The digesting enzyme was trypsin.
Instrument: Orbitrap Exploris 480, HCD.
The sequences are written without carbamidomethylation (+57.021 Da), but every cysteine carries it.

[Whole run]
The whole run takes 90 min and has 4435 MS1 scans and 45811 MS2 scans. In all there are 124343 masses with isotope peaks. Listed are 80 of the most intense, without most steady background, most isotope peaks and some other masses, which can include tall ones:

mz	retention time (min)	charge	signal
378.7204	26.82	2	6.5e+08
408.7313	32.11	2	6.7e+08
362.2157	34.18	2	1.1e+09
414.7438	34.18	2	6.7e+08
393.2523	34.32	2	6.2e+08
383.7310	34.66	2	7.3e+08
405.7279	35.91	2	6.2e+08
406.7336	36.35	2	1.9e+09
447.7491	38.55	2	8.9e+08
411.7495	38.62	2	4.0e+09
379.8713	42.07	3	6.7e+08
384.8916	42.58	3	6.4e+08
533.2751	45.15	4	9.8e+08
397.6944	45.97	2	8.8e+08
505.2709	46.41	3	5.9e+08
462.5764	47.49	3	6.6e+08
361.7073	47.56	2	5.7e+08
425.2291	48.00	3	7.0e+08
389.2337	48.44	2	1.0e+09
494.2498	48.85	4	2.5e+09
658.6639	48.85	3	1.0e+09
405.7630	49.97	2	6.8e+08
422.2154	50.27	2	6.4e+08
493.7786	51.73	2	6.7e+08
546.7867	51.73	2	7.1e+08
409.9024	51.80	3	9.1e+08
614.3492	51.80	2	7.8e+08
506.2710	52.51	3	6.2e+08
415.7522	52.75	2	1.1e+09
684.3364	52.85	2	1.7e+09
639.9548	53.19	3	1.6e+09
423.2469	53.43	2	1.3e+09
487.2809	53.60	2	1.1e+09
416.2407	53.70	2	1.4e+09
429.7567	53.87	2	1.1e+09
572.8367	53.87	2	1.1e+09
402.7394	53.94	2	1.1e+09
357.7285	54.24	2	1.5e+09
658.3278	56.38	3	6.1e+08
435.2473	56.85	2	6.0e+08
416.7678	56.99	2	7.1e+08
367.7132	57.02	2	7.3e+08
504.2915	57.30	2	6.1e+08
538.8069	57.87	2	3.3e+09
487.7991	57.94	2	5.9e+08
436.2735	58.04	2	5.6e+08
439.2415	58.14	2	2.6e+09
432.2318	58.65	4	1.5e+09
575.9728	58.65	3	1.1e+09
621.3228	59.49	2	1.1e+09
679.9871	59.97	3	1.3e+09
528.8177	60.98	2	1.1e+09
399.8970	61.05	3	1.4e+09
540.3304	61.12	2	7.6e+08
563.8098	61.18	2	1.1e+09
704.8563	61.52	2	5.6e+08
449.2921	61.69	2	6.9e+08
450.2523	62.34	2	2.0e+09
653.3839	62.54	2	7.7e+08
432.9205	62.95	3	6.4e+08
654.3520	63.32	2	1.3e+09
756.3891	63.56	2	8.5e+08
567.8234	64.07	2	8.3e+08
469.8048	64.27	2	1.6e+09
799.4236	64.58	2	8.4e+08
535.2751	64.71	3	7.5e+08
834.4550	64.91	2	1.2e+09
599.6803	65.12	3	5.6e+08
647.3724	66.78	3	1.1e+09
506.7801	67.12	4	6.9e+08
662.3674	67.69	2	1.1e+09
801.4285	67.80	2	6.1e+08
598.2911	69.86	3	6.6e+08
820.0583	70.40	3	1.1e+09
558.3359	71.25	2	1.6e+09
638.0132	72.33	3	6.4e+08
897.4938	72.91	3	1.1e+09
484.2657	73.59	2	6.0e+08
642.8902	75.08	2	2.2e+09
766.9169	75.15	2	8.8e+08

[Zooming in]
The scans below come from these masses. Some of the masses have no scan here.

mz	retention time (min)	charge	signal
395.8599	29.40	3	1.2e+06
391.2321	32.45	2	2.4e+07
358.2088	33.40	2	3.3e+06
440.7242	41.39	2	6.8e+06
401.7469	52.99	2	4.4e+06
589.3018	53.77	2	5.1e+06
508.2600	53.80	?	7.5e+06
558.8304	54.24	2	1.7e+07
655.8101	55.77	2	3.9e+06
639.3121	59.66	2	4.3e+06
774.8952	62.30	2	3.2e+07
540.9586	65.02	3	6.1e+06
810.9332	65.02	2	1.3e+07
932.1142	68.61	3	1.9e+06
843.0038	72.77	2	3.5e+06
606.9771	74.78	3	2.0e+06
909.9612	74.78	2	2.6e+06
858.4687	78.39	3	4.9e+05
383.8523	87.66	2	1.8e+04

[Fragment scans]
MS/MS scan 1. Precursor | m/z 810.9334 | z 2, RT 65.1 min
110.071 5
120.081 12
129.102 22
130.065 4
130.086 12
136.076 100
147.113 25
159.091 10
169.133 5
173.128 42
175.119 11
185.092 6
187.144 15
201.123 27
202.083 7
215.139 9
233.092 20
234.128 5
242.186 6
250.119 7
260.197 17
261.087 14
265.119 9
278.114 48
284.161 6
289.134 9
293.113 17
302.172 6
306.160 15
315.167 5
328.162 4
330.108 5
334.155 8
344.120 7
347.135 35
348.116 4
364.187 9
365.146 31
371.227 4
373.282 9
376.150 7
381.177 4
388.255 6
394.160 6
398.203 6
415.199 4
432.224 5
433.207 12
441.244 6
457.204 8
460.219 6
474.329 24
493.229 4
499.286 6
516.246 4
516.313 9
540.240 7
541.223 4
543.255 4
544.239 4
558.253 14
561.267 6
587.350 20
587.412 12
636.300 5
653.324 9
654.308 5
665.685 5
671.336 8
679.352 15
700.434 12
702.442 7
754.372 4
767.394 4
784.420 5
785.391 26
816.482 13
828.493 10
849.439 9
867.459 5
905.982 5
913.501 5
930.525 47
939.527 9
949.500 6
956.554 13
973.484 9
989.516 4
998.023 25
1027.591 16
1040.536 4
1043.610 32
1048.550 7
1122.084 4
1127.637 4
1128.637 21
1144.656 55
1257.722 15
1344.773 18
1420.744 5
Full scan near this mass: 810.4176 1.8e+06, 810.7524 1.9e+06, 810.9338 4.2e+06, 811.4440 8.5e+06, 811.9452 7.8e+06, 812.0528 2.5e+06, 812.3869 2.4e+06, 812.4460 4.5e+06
Match: SIYETAQQLAQQIK
Assignment confidence: 0.99
Explained peaks:
129.10  y1-H2O
130.09  y1-NH3
136.08  Y immonium
147.11  y1
173.13  a2
201.12  b2
242.19  y2-H2O
260.20  y2
328.16  internal AQQ
364.19  b3
371.23  y3-NH3
376.15  internal YET-H2O
388.26  y3
394.16  internal YET
441.24  internal AQQL
493.23  b4
499.29  y4-NH3
516.31  y4
587.35  y5
700.43  y6
828.49  y7
939.53  y8-NH3
956.55  y8
1027.59  y9
1128.64  y10
1420.74  y12

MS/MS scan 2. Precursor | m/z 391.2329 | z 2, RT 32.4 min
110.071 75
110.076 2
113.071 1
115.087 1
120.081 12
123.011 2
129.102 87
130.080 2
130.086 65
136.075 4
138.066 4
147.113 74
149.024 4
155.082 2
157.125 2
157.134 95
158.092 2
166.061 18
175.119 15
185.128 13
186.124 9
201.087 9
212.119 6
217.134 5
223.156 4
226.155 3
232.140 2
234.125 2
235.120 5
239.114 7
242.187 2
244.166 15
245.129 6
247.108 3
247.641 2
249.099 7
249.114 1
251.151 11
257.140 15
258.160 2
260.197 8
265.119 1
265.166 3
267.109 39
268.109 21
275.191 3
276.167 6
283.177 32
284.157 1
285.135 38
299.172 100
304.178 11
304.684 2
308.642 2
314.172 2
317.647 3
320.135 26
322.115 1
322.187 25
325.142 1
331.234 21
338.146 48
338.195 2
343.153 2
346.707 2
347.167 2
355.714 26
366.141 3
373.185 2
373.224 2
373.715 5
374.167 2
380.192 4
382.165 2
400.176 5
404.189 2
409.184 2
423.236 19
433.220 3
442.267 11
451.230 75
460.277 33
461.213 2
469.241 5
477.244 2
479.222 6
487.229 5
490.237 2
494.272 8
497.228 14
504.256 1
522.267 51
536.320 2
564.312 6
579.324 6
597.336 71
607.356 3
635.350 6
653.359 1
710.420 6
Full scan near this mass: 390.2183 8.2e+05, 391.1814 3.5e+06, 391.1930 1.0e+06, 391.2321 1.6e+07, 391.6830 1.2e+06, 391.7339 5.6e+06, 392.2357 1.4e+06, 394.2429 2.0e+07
Match: ALHEAIK
Assignment confidence: 0.99
Explained peaks:
110.07  H immonium
129.10  y1-H2O
130.09  y1-NH3
147.11  y1
157.13  a2
185.13  b2
201.09  internal EA
223.16  internal LH-CO
239.11  internal HE-CO
242.19  y2-H2O
249.10  internal HE-H2O
251.15  internal LH
260.20  y2
267.11  internal HE
299.17  y5++
304.18  b3-H2O
314.17  internal EAI
320.14  internal HEA-H2O
322.19  b3
331.23  y3
338.15  internal HEA
346.71  y6-H2O++
355.71  y6++
380.19  internal LHE
423.24  a4
433.22  b4-H2O
442.27  y4-H2O
451.23  b4
460.28  y4
494.27  a5
504.26  b5-H2O
522.27  b5
579.32  y5-H2O
597.34  y5
607.36  a6
635.35  b6
710.42  y6

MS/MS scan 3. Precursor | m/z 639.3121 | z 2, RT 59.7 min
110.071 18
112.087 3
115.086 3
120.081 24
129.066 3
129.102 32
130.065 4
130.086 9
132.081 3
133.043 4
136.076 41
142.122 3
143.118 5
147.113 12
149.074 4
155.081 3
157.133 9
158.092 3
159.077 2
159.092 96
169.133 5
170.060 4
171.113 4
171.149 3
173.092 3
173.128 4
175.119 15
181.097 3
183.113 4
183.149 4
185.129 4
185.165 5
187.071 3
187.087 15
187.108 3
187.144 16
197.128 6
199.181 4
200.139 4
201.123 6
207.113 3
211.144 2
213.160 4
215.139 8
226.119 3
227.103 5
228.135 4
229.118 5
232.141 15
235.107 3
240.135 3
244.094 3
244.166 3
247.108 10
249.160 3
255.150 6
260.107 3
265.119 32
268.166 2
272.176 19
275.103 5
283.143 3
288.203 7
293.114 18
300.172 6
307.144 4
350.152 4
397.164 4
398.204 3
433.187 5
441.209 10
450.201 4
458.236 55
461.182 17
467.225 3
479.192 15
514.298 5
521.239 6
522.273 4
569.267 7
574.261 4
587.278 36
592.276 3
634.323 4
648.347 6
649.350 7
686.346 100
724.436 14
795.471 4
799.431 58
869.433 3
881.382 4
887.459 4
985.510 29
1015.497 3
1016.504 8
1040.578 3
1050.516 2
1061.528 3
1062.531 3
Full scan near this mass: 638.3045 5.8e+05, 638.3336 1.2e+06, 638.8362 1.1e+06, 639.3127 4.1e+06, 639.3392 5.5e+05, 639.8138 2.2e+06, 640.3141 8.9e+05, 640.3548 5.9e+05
Match: EYWIVEPEGR
Assignment confidence: 0.99
Explained peaks:
112.09  R-NH3 immonium
136.08  Y immonium
158.09  y1-NH3
159.08  internal EG-CO
159.09  W immonium
175.12  y1
185.17  internal IV-CO
187.07  internal EG
201.12  internal VE-CO
213.16  internal IV
227.10  internal EP
229.12  internal VE
232.14  y2
265.12  a2
272.18  internal WI-CO
275.10  b2-H2O
293.11  b2
300.17  internal WI
350.15  internal YW
441.21  y4-NH3
458.24  y4
461.18  b3-H2O
479.19  b3
569.27  y5-H2O
574.26  b4-H2O
587.28  y5
592.28  b4
686.35  y6
799.43  y7
985.51  y8

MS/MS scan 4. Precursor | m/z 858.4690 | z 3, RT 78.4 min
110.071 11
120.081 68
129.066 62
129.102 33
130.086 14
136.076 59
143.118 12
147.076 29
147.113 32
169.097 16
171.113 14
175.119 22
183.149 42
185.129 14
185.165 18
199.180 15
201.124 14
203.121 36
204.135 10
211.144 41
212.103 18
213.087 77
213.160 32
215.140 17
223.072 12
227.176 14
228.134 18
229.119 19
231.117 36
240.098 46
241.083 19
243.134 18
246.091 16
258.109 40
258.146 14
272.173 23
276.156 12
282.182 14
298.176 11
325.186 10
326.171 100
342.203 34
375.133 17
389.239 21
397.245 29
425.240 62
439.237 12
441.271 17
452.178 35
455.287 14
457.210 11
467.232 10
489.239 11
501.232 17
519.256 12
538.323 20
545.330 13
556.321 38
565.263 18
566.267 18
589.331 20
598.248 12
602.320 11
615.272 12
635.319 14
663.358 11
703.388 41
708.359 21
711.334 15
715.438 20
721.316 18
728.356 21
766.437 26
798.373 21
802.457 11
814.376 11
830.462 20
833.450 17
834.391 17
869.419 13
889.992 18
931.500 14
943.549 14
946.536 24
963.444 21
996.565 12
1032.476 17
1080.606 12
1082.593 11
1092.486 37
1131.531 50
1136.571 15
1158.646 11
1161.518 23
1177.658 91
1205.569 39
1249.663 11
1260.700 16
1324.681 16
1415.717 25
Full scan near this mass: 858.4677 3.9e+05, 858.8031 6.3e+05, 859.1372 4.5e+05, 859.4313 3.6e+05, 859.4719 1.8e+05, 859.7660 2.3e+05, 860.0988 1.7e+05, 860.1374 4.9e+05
Match: EQPDLVILDIIM(+15.99)PHLDGLGVLEK
Assignment confidence: 0.99
Explained peaks:
110.07  H immonium
129.10  y1-H2O
130.09  y1-NH3
147.11  y1
228.13  internal GLG
240.10  b2-H2O
241.08  b2-NH3
258.11  b2
258.15  y2-H2O
276.16  y2
326.17  internal PDL
342.20  internal ILD
389.24  y3
425.24  internal PDLV
452.18  b4-H2O
455.29  internal ILDI
489.24  internal DIIM(+15.99)
545.33  y5
565.26  b5-H2O
589.33  y11++
715.44  y7
830.46  y8
833.45  y15++
889.99  y16++
943.55  y9
946.54  y17++
1080.61  y10
1158.65  y21++
1177.66  y11
1260.70  y12-CH4SO
Another precursor seems to contribute: IVIDPM(+15.99)IGGLGYGIEYAYSIMER (3+, m/z 859.43): y1 175.12, b2 213.16, b4 441.27, b5 538.32, y5 635.32, y7 869.42, y8 1032.48, b11 1082.59, y9 1161.52

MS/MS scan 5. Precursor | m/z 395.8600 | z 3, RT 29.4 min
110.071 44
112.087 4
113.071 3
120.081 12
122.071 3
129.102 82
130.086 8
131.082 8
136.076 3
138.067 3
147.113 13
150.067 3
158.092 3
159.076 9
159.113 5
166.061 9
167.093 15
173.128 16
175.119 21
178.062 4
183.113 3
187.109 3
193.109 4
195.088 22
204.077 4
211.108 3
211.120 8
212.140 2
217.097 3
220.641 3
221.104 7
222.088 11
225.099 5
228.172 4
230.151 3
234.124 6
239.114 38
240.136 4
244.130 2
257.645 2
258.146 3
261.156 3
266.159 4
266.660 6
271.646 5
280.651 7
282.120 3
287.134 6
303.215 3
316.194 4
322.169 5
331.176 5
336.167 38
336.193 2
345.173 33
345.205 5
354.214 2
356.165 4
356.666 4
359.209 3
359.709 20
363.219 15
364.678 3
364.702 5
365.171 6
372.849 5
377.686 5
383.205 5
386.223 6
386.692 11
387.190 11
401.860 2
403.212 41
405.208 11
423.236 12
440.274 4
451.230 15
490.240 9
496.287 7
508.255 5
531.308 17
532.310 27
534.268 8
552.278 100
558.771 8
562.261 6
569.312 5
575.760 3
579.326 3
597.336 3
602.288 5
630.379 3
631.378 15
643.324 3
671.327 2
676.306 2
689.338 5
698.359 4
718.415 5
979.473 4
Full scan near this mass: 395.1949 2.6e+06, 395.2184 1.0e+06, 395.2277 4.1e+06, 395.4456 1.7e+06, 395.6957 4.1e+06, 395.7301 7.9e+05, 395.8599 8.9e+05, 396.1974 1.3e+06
Match: SLATHYHDNK
Assignment confidence: 0.80
Not ruled out: something unlisted [0.20]
Explained peaks:
110.07  H immonium
129.10  y1-H2O
130.09  y1-NH3
131.08  y2++
136.08  Y immonium
147.11  y1
173.13  a2
183.11  b2-H2O
244.13  y2-NH3
261.16  y2
676.31  y5
Another precursor seems to contribute: LNFSHGSHEEHKR (4+, m/z 395.19): y1 175.12, y2 303.22, y3 440.27, y4 569.31, y5 698.36, y8 979.47

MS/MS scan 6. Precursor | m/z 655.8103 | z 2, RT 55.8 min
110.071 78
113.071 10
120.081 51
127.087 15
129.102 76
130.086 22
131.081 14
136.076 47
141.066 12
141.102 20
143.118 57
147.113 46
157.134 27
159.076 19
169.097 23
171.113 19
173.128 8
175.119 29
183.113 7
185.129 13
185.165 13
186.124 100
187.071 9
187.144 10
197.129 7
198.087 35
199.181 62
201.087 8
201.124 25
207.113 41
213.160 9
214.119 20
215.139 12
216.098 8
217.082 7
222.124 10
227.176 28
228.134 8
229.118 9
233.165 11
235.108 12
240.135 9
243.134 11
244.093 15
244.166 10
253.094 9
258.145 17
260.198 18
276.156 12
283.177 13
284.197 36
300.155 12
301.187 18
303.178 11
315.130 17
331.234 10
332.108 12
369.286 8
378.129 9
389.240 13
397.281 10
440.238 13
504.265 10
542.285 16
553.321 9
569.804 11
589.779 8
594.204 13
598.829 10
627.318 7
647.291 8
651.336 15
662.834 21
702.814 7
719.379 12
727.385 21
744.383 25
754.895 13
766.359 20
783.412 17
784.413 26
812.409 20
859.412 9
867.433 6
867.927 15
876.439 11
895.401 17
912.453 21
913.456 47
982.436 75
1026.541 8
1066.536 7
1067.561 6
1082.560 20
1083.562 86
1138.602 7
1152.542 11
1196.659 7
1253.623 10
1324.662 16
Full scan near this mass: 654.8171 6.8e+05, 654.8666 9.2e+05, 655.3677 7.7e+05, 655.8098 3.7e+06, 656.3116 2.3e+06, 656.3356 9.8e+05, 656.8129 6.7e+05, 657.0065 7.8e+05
Match: GTGISEDFDIEK
Assignment confidence: 0.99
Explained peaks:
120.08  F immonium
129.10  y1-H2O
130.09  y1-NH3
131.08  a2
141.07  b2-H2O
147.11  y1
159.08  b2
198.09  b3-H2O
216.10  b3
258.15  y2-H2O
276.16  y2
332.11  internal SED
378.13  internal DFD
389.24  y3
504.27  y4
647.29  p-NH3++
651.34  y5
766.36  y6
895.40  y7
982.44  y8
1152.54  y10

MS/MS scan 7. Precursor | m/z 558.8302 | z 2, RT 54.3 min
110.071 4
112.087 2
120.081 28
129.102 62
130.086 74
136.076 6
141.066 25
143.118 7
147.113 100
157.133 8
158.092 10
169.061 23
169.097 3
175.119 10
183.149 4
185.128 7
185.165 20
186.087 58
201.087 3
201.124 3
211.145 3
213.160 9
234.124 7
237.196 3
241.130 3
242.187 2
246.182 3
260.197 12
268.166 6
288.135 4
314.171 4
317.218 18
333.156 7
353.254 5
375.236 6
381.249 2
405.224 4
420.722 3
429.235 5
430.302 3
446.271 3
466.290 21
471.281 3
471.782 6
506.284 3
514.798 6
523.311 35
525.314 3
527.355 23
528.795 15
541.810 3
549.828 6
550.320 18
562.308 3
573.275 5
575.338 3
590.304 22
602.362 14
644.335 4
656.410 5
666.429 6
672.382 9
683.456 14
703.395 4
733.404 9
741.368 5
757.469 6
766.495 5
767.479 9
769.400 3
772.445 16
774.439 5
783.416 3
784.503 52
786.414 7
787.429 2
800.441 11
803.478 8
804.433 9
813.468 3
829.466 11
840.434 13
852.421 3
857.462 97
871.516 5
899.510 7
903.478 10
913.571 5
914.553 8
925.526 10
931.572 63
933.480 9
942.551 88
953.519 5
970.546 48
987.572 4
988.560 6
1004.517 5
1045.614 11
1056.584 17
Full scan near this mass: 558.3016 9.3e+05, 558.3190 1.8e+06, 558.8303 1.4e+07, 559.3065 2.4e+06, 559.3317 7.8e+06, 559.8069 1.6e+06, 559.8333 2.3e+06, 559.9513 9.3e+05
Match: ANFTRPLGIK
Assignment confidence: 0.99
Explained peaks:
112.09  R-NH3 immonium
120.08  F immonium
129.10  y1-H2O
130.09  y1-NH3
147.11  y1
158.09  a2
169.06  b2-NH3
183.15  internal PL-CO
186.09  b2
211.15  internal PL
242.19  y2-H2O
260.20  y2
268.17  internal PLG
317.22  y3
333.16  b3
381.25  internal PLGI
405.22  internal FTR
420.72  b8-NH3++
429.24  b8++
430.30  y4
466.29  y8++
514.80  y9-NH3++
523.31  y9++
527.36  y5
549.83  p-H2O++
550.32  p-NH3++
562.31  a5
573.28  b5-NH3
590.30  b5
666.43  y6-NH3
683.46  y6
766.50  y7-H2O
767.48  y7-NH3
772.45  a7
783.42  b7-NH3
784.50  y7
800.44  b7
829.47  a8
840.43  b8-NH3
857.46  b8
914.55  y8-NH3
931.57  y8
942.55  a9
953.52  b9-NH3
970.55  b9
1045.61  y9

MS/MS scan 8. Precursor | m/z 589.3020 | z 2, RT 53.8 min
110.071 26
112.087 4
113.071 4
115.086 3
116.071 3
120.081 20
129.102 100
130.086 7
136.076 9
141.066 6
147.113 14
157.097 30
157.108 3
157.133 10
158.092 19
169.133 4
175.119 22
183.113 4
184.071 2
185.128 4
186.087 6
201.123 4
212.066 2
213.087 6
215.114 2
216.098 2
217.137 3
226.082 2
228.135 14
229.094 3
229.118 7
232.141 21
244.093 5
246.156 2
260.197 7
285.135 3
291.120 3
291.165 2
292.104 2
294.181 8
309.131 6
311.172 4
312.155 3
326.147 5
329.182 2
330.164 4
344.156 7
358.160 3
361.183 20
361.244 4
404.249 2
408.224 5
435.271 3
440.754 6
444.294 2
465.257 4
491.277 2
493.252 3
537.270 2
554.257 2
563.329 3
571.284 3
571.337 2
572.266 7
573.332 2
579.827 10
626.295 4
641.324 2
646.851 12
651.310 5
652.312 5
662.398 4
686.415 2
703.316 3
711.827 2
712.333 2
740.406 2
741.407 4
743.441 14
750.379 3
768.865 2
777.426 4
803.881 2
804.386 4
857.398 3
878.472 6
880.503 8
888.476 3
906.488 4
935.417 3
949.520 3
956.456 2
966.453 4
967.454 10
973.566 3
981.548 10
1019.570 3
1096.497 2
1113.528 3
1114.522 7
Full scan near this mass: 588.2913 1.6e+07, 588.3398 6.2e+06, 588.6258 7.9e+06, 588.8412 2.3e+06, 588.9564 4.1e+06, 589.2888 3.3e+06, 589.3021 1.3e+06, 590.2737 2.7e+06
Match: NNATDVQIFR
Assignment confidence: 0.90
Explained peaks:
112.09  R-NH3 immonium
120.08  F immonium
157.11  y1-H2O
158.09  y1-NH3
175.12  y1
212.07  b2-NH3
229.09  b2
435.27  y3
563.33  y4
662.40  y5
777.43  y6
878.47  y7

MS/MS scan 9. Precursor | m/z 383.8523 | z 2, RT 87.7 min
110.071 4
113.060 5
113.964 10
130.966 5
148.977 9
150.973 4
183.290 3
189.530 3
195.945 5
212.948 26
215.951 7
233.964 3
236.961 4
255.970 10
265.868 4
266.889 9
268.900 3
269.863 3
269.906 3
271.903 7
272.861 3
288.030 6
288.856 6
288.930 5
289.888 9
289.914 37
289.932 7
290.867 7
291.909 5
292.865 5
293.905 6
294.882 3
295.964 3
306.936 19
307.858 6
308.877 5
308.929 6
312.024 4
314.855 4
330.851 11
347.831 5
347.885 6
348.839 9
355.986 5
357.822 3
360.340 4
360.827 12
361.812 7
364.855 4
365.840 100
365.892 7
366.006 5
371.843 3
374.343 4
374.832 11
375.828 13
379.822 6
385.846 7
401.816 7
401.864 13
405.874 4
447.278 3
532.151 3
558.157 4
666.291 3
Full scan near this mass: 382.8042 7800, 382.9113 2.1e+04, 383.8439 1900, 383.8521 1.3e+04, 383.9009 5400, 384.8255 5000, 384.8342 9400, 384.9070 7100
Match: unidentified

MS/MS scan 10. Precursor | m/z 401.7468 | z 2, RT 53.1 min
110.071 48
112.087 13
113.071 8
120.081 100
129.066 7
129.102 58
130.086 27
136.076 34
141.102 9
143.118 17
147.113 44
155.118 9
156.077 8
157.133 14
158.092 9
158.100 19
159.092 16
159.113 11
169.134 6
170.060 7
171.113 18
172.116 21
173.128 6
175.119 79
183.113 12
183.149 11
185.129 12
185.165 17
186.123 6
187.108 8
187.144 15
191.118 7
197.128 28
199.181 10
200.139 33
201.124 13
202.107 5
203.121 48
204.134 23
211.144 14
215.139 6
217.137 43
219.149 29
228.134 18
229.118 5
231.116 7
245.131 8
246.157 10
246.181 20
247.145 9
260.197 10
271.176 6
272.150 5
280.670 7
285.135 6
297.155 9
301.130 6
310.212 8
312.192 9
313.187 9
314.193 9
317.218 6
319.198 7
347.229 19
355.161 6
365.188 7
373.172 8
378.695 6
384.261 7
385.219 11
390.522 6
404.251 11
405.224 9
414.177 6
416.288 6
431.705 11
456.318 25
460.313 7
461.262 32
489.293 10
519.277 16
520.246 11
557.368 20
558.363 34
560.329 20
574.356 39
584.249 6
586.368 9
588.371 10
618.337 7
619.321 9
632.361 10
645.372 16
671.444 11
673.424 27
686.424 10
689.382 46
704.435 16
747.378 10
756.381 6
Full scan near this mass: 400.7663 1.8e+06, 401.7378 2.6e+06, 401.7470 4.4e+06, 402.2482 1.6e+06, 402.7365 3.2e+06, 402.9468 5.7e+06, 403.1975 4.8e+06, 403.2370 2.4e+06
Match: MIAALGVK
Assignment confidence: 0.90
Explained peaks:
129.10  y1-H2O
130.09  y1-NH3
147.11  y1
217.14  a2
245.13  b2
246.18  y2
416.29  y4
558.36  y6
671.44  y7

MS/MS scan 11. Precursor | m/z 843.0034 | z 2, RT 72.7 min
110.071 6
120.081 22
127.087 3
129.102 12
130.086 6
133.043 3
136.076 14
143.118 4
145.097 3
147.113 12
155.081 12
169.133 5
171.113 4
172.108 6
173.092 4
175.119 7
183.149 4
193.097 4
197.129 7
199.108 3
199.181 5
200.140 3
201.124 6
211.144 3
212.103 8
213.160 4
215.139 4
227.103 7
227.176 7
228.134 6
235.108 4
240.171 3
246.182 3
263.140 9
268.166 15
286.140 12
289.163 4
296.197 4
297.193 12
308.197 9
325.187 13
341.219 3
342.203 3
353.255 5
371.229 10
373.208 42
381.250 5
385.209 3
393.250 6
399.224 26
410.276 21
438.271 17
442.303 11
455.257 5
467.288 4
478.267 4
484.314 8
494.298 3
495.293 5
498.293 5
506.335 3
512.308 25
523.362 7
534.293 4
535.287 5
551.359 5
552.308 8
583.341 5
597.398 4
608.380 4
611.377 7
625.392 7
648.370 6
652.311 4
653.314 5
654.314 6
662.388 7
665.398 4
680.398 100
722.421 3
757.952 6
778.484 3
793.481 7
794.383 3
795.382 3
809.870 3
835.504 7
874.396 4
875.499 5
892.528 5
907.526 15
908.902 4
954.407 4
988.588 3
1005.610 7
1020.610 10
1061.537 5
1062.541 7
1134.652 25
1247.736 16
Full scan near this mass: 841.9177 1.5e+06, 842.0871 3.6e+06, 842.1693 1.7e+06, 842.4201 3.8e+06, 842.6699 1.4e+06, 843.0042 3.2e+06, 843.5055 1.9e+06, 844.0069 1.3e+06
Match: LGPGLININIPPLPEK
Assignment confidence: 0.99
Explained peaks:
127.09  internal GP-CO
129.10  y1-H2O
130.09  y1-NH3
143.12  a2
147.11  y1
155.08  internal GP
171.11  b2
183.15  internal IP-CO
199.11  internal PE-CO
199.18  internal LI-CO
200.14  internal IN-CO
211.14  internal IP
212.10  internal GPG
227.10  internal PE
227.18  internal LI
228.13  internal IN
240.17  a3
268.17  b3
297.19  a4
308.20  internal IPP
325.19  b4
341.22  internal LIN
373.21  y3
381.25  internal PGLI
410.28  a5
438.27  b5
495.29  internal PGLIN
523.36  a6
534.29  internal PPLPE
551.36  b6
583.34  y5
608.38  internal PGLINI
648.37  b7-NH3
662.39  y6-H2O
665.40  b7
680.40  y6
757.95  y14++
778.48  b8
793.48  y7
875.50  b9-NH3
892.53  b9
907.53  y8
988.59  b10-NH3
1005.61  b10
1020.61  y9
1134.65  y10
1247.74  y11

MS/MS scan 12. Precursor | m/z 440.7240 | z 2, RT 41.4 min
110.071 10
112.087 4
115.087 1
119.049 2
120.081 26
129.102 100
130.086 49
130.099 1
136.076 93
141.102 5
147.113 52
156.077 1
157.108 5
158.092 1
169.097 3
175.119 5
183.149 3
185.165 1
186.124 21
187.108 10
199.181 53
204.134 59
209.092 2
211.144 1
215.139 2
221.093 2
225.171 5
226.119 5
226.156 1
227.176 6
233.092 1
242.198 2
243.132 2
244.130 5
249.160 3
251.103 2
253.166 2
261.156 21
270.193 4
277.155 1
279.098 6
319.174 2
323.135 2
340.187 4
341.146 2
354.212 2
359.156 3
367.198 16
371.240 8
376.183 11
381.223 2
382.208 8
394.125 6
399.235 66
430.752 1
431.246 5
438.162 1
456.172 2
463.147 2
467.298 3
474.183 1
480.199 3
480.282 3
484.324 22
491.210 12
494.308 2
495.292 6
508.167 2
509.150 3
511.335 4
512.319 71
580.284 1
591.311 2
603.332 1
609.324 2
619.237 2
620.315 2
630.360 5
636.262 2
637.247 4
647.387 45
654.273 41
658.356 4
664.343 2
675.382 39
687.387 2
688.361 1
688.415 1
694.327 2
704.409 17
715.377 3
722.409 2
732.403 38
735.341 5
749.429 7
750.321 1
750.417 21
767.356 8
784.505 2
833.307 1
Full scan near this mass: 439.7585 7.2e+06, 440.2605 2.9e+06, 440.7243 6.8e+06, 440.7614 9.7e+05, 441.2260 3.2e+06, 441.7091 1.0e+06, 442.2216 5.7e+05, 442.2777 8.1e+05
Match: LIYDDNK
Assignment confidence: 0.98
Explained peaks:
129.10  y1-H2O
130.09  y1-NH3
136.08  Y immonium
147.11  y1
199.18  a2
227.18  b2
244.13  y2-NH3
261.16  y2
359.16  y3-NH3
376.18  y3
394.13  internal YDD
474.18  y4-NH3
491.21  y4
508.17  internal YDDN
636.26  y5-H2O
637.25  y5-NH3
654.27  y5
767.36  y6
Another precursor seems to contribute: RIEIYGK (2+, m/z 439.76): y2 204.13, b2 270.19, y3 367.20, b3 399.24, y4 480.28, b4 512.32, y5 609.32, b5 675.38, y6 722.41, b6 732.40

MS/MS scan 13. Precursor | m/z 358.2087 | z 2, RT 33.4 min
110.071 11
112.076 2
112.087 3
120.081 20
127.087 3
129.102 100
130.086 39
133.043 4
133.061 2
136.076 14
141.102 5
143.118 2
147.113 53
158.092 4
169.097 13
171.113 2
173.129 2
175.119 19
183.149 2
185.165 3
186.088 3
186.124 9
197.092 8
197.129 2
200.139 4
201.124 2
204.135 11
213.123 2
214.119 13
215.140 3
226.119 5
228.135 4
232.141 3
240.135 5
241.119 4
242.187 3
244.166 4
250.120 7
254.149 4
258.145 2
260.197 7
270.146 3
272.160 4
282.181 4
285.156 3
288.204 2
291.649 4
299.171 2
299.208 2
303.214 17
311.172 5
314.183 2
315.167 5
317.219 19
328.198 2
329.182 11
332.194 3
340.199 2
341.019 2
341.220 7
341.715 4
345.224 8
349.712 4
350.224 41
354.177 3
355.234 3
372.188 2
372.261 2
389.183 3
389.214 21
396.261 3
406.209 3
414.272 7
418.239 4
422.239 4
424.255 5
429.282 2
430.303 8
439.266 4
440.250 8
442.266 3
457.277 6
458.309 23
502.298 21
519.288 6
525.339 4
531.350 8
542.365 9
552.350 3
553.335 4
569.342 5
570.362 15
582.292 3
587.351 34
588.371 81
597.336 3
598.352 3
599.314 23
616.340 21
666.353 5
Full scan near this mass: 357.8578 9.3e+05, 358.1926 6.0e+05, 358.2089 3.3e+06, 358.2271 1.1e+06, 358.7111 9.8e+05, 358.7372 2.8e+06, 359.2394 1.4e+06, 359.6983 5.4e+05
Match: VNLGQGK
Assignment confidence: 0.99
Explained peaks:
129.10  y1-H2O
130.09  y1-NH3
147.11  y1
186.12  a2
197.09  b2-NH3
204.14  y2
214.12  b2
285.16  internal NLG
299.17  internal LGQ
299.21  a3
314.18  y3-H2O
315.17  y3-NH3
332.19  y3
372.19  y4-NH3
389.21  y4
502.30  y5
599.31  y6-NH3
616.34  y6
Another precursor seems to contribute: KGTIGLK (2+, m/z 358.74): y2 260.20, y3 317.22, y4 430.30, b5 457.28, y5 531.35, b6 570.36, y6 588.37

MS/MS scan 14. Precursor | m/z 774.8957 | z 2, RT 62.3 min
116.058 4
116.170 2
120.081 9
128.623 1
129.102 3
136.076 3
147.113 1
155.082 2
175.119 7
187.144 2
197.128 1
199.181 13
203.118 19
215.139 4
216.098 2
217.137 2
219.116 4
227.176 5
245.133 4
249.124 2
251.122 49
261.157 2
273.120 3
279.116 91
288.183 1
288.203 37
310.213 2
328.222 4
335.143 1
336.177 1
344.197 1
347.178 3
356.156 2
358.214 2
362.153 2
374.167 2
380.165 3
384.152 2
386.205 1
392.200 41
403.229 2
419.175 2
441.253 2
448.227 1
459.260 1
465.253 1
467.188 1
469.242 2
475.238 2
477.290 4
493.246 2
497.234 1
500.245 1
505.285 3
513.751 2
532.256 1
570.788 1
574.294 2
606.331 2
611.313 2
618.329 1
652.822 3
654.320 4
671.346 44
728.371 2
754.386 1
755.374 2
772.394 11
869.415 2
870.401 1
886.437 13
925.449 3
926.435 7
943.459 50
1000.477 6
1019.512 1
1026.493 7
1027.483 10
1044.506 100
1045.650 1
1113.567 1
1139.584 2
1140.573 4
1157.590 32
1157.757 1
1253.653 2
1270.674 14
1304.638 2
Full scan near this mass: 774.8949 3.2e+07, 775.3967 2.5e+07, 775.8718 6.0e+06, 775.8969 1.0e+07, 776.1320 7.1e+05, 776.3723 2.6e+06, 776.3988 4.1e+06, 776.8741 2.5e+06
Match: FMLITGNTPGNDLR
Assignment confidence: 0.99
Explained peaks:
120.08  F immonium
155.08  internal PG
175.12  y1
187.14  internal IT-CO
197.13  internal IT-H2O
199.18  internal LI-CO
215.14  internal IT
216.10  internal NT
217.14  internal ML-CO
227.18  internal LI
245.13  internal ML
251.12  a2
273.12  internal TGN
279.12  b2
288.20  y2
310.21  internal LIT-H2O
328.22  internal LIT
358.21  internal MLI
374.17  internal TGNT
384.15  internal PGND
386.21  y3-NH3
392.20  b3
403.23  y3
459.26  internal MLIT
477.29  a4
497.23  internal PGNDL
500.25  y4-NH3
505.29  b4
513.75  y10-H2O++
570.79  y11-NH3++
574.29  y5
606.33  b5
654.32  y6-NH3
671.35  y6
754.39  y7-H2O
755.37  y7-NH3
772.39  y7
869.42  y8-NH3
886.44  y8
925.45  y9-H2O
926.44  y9-NH3
943.46  y9
1026.49  y10-H2O
1027.48  y10-NH3
1044.51  y10
1139.58  y11-H2O
1140.57  y11-NH3
1157.59  y11
1253.65  y12-NH3
1270.67  y12

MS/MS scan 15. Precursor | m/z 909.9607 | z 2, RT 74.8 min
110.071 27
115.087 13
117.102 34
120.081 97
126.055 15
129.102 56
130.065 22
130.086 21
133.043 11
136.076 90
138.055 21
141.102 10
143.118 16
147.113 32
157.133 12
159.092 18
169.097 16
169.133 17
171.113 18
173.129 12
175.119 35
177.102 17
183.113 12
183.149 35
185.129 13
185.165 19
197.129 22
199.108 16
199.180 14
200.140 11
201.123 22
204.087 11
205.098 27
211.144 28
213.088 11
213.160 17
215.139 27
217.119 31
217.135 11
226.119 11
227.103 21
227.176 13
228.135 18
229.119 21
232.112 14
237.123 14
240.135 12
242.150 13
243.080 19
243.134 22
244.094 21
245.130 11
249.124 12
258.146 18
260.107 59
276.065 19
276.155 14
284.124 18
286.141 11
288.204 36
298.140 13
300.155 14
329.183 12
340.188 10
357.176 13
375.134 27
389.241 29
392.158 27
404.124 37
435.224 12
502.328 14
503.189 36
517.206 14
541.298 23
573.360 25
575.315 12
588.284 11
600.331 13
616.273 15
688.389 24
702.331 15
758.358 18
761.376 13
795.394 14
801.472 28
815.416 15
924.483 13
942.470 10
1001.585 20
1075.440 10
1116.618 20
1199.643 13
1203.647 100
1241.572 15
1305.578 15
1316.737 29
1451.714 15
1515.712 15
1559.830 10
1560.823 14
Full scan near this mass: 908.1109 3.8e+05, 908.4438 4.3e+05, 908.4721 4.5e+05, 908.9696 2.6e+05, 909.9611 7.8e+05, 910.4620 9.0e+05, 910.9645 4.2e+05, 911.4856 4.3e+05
Match: VCDQISDSILDAILEK
Assignment confidence: 0.99
Explained peaks:
129.10  y1-H2O
130.09  y1-NH3
133.04  C(cam) immonium
147.11  y1
232.11  a2
258.15  y2-H2O
260.11  b2
276.16  y2
300.16  internal LDA
329.18  internal QIS
357.18  internal DQI
375.13  b3
389.24  y3
404.12  internal CDQ
502.33  y4
503.19  b4
517.21  internal CDQI
573.36  y5
588.28  a5
616.27  b5
688.39  y6
801.47  y7
1001.59  y9
1116.62  y10
1203.65  y11
1316.74  y12
1559.83  y14
1560.82  y14 isotope

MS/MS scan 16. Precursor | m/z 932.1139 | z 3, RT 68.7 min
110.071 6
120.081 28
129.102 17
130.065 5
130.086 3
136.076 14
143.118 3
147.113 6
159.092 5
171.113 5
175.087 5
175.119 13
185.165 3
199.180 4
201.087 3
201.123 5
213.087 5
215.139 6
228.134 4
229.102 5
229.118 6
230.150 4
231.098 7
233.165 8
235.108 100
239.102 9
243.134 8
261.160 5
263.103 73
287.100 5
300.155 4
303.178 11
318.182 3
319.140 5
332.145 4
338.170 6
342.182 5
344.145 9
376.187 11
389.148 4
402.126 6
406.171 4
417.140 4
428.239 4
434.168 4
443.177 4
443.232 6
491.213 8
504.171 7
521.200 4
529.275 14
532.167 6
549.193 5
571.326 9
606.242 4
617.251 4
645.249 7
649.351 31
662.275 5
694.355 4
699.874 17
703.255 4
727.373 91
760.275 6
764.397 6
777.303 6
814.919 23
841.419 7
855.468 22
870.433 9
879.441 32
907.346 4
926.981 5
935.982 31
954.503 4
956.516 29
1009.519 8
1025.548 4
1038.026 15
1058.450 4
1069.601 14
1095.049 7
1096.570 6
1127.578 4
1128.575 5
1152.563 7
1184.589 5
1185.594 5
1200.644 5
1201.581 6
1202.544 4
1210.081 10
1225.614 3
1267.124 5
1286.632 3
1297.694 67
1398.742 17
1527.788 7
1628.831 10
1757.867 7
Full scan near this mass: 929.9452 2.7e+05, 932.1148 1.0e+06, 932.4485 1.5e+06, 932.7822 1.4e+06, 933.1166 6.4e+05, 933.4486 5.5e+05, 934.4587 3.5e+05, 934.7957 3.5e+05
Match: DFLDDNGFIETETPMLTKPTPEGAR
Assignment confidence: 0.99
Explained peaks:
120.08  F immonium
175.12  y1
201.12  internal LD-CO
213.09  internal ET-H2O
215.14  internal LT
229.10  internal PM
229.12  internal LD
230.15  internal TK
231.10  internal ET
233.17  internal FL-CO
235.11  a2
243.13  internal IE
261.16  internal FL
263.10  b2
287.10  internal DNG
303.18  y3
318.18  internal GFI
319.14  internal NGF
332.15  internal TET
344.15  internal LDD
376.19  b3
402.13  internal DDNG
428.24  y8++
434.17  internal DNGF
443.23  internal TPML
491.21  b4
529.28  y5
571.33  internal PMLTK
606.24  b5
649.35  y12++
699.87  y13++
703.26  b6-NH3
727.37  y7
760.28  b7-NH3
764.40  y14++
777.30  b7
814.92  y15++
855.47  y8
870.43  y16-H2O++
879.44  y16++
907.35  b8-NH3
926.98  y17-H2O++
935.98  y17++
956.52  y9
1009.52  y18++
1038.03  y19++
1069.60  y10
1095.05  y20++
1152.56  y21++
1200.64  y11
1210.08  y22++
1297.69  y12
1398.74  y13
1527.79  y14
1628.83  y15
1757.87  y16

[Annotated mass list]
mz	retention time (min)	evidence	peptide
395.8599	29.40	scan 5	SLATHYHDNK (uncertain)
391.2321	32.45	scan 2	ALHEAIK
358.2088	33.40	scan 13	VNLGQGK
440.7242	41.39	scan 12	LIYDDNK
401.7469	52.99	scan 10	MIAALGVK
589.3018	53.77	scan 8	NNATDVQIFR
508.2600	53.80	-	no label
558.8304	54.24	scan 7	ANFTRPLGIK
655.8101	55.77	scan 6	GTGISEDFDIEK
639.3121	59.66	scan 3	EYWIVEPEGR
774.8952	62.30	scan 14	FMLITGNTPGNDLR
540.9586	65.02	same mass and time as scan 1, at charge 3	SIYETAQQLAQQIK
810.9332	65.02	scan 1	SIYETAQQLAQQIK
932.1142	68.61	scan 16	DFLDDNGFIETETPMLTKPTPEGAR
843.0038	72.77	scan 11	LGPGLININIPPLPEK
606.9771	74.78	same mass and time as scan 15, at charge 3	VCDQISDSILDAILEK
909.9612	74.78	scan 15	VCDQISDSILDAILEK
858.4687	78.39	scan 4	EQPDLVILDIIM(+15.99)PHLDGLGVLEK
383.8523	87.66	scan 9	no label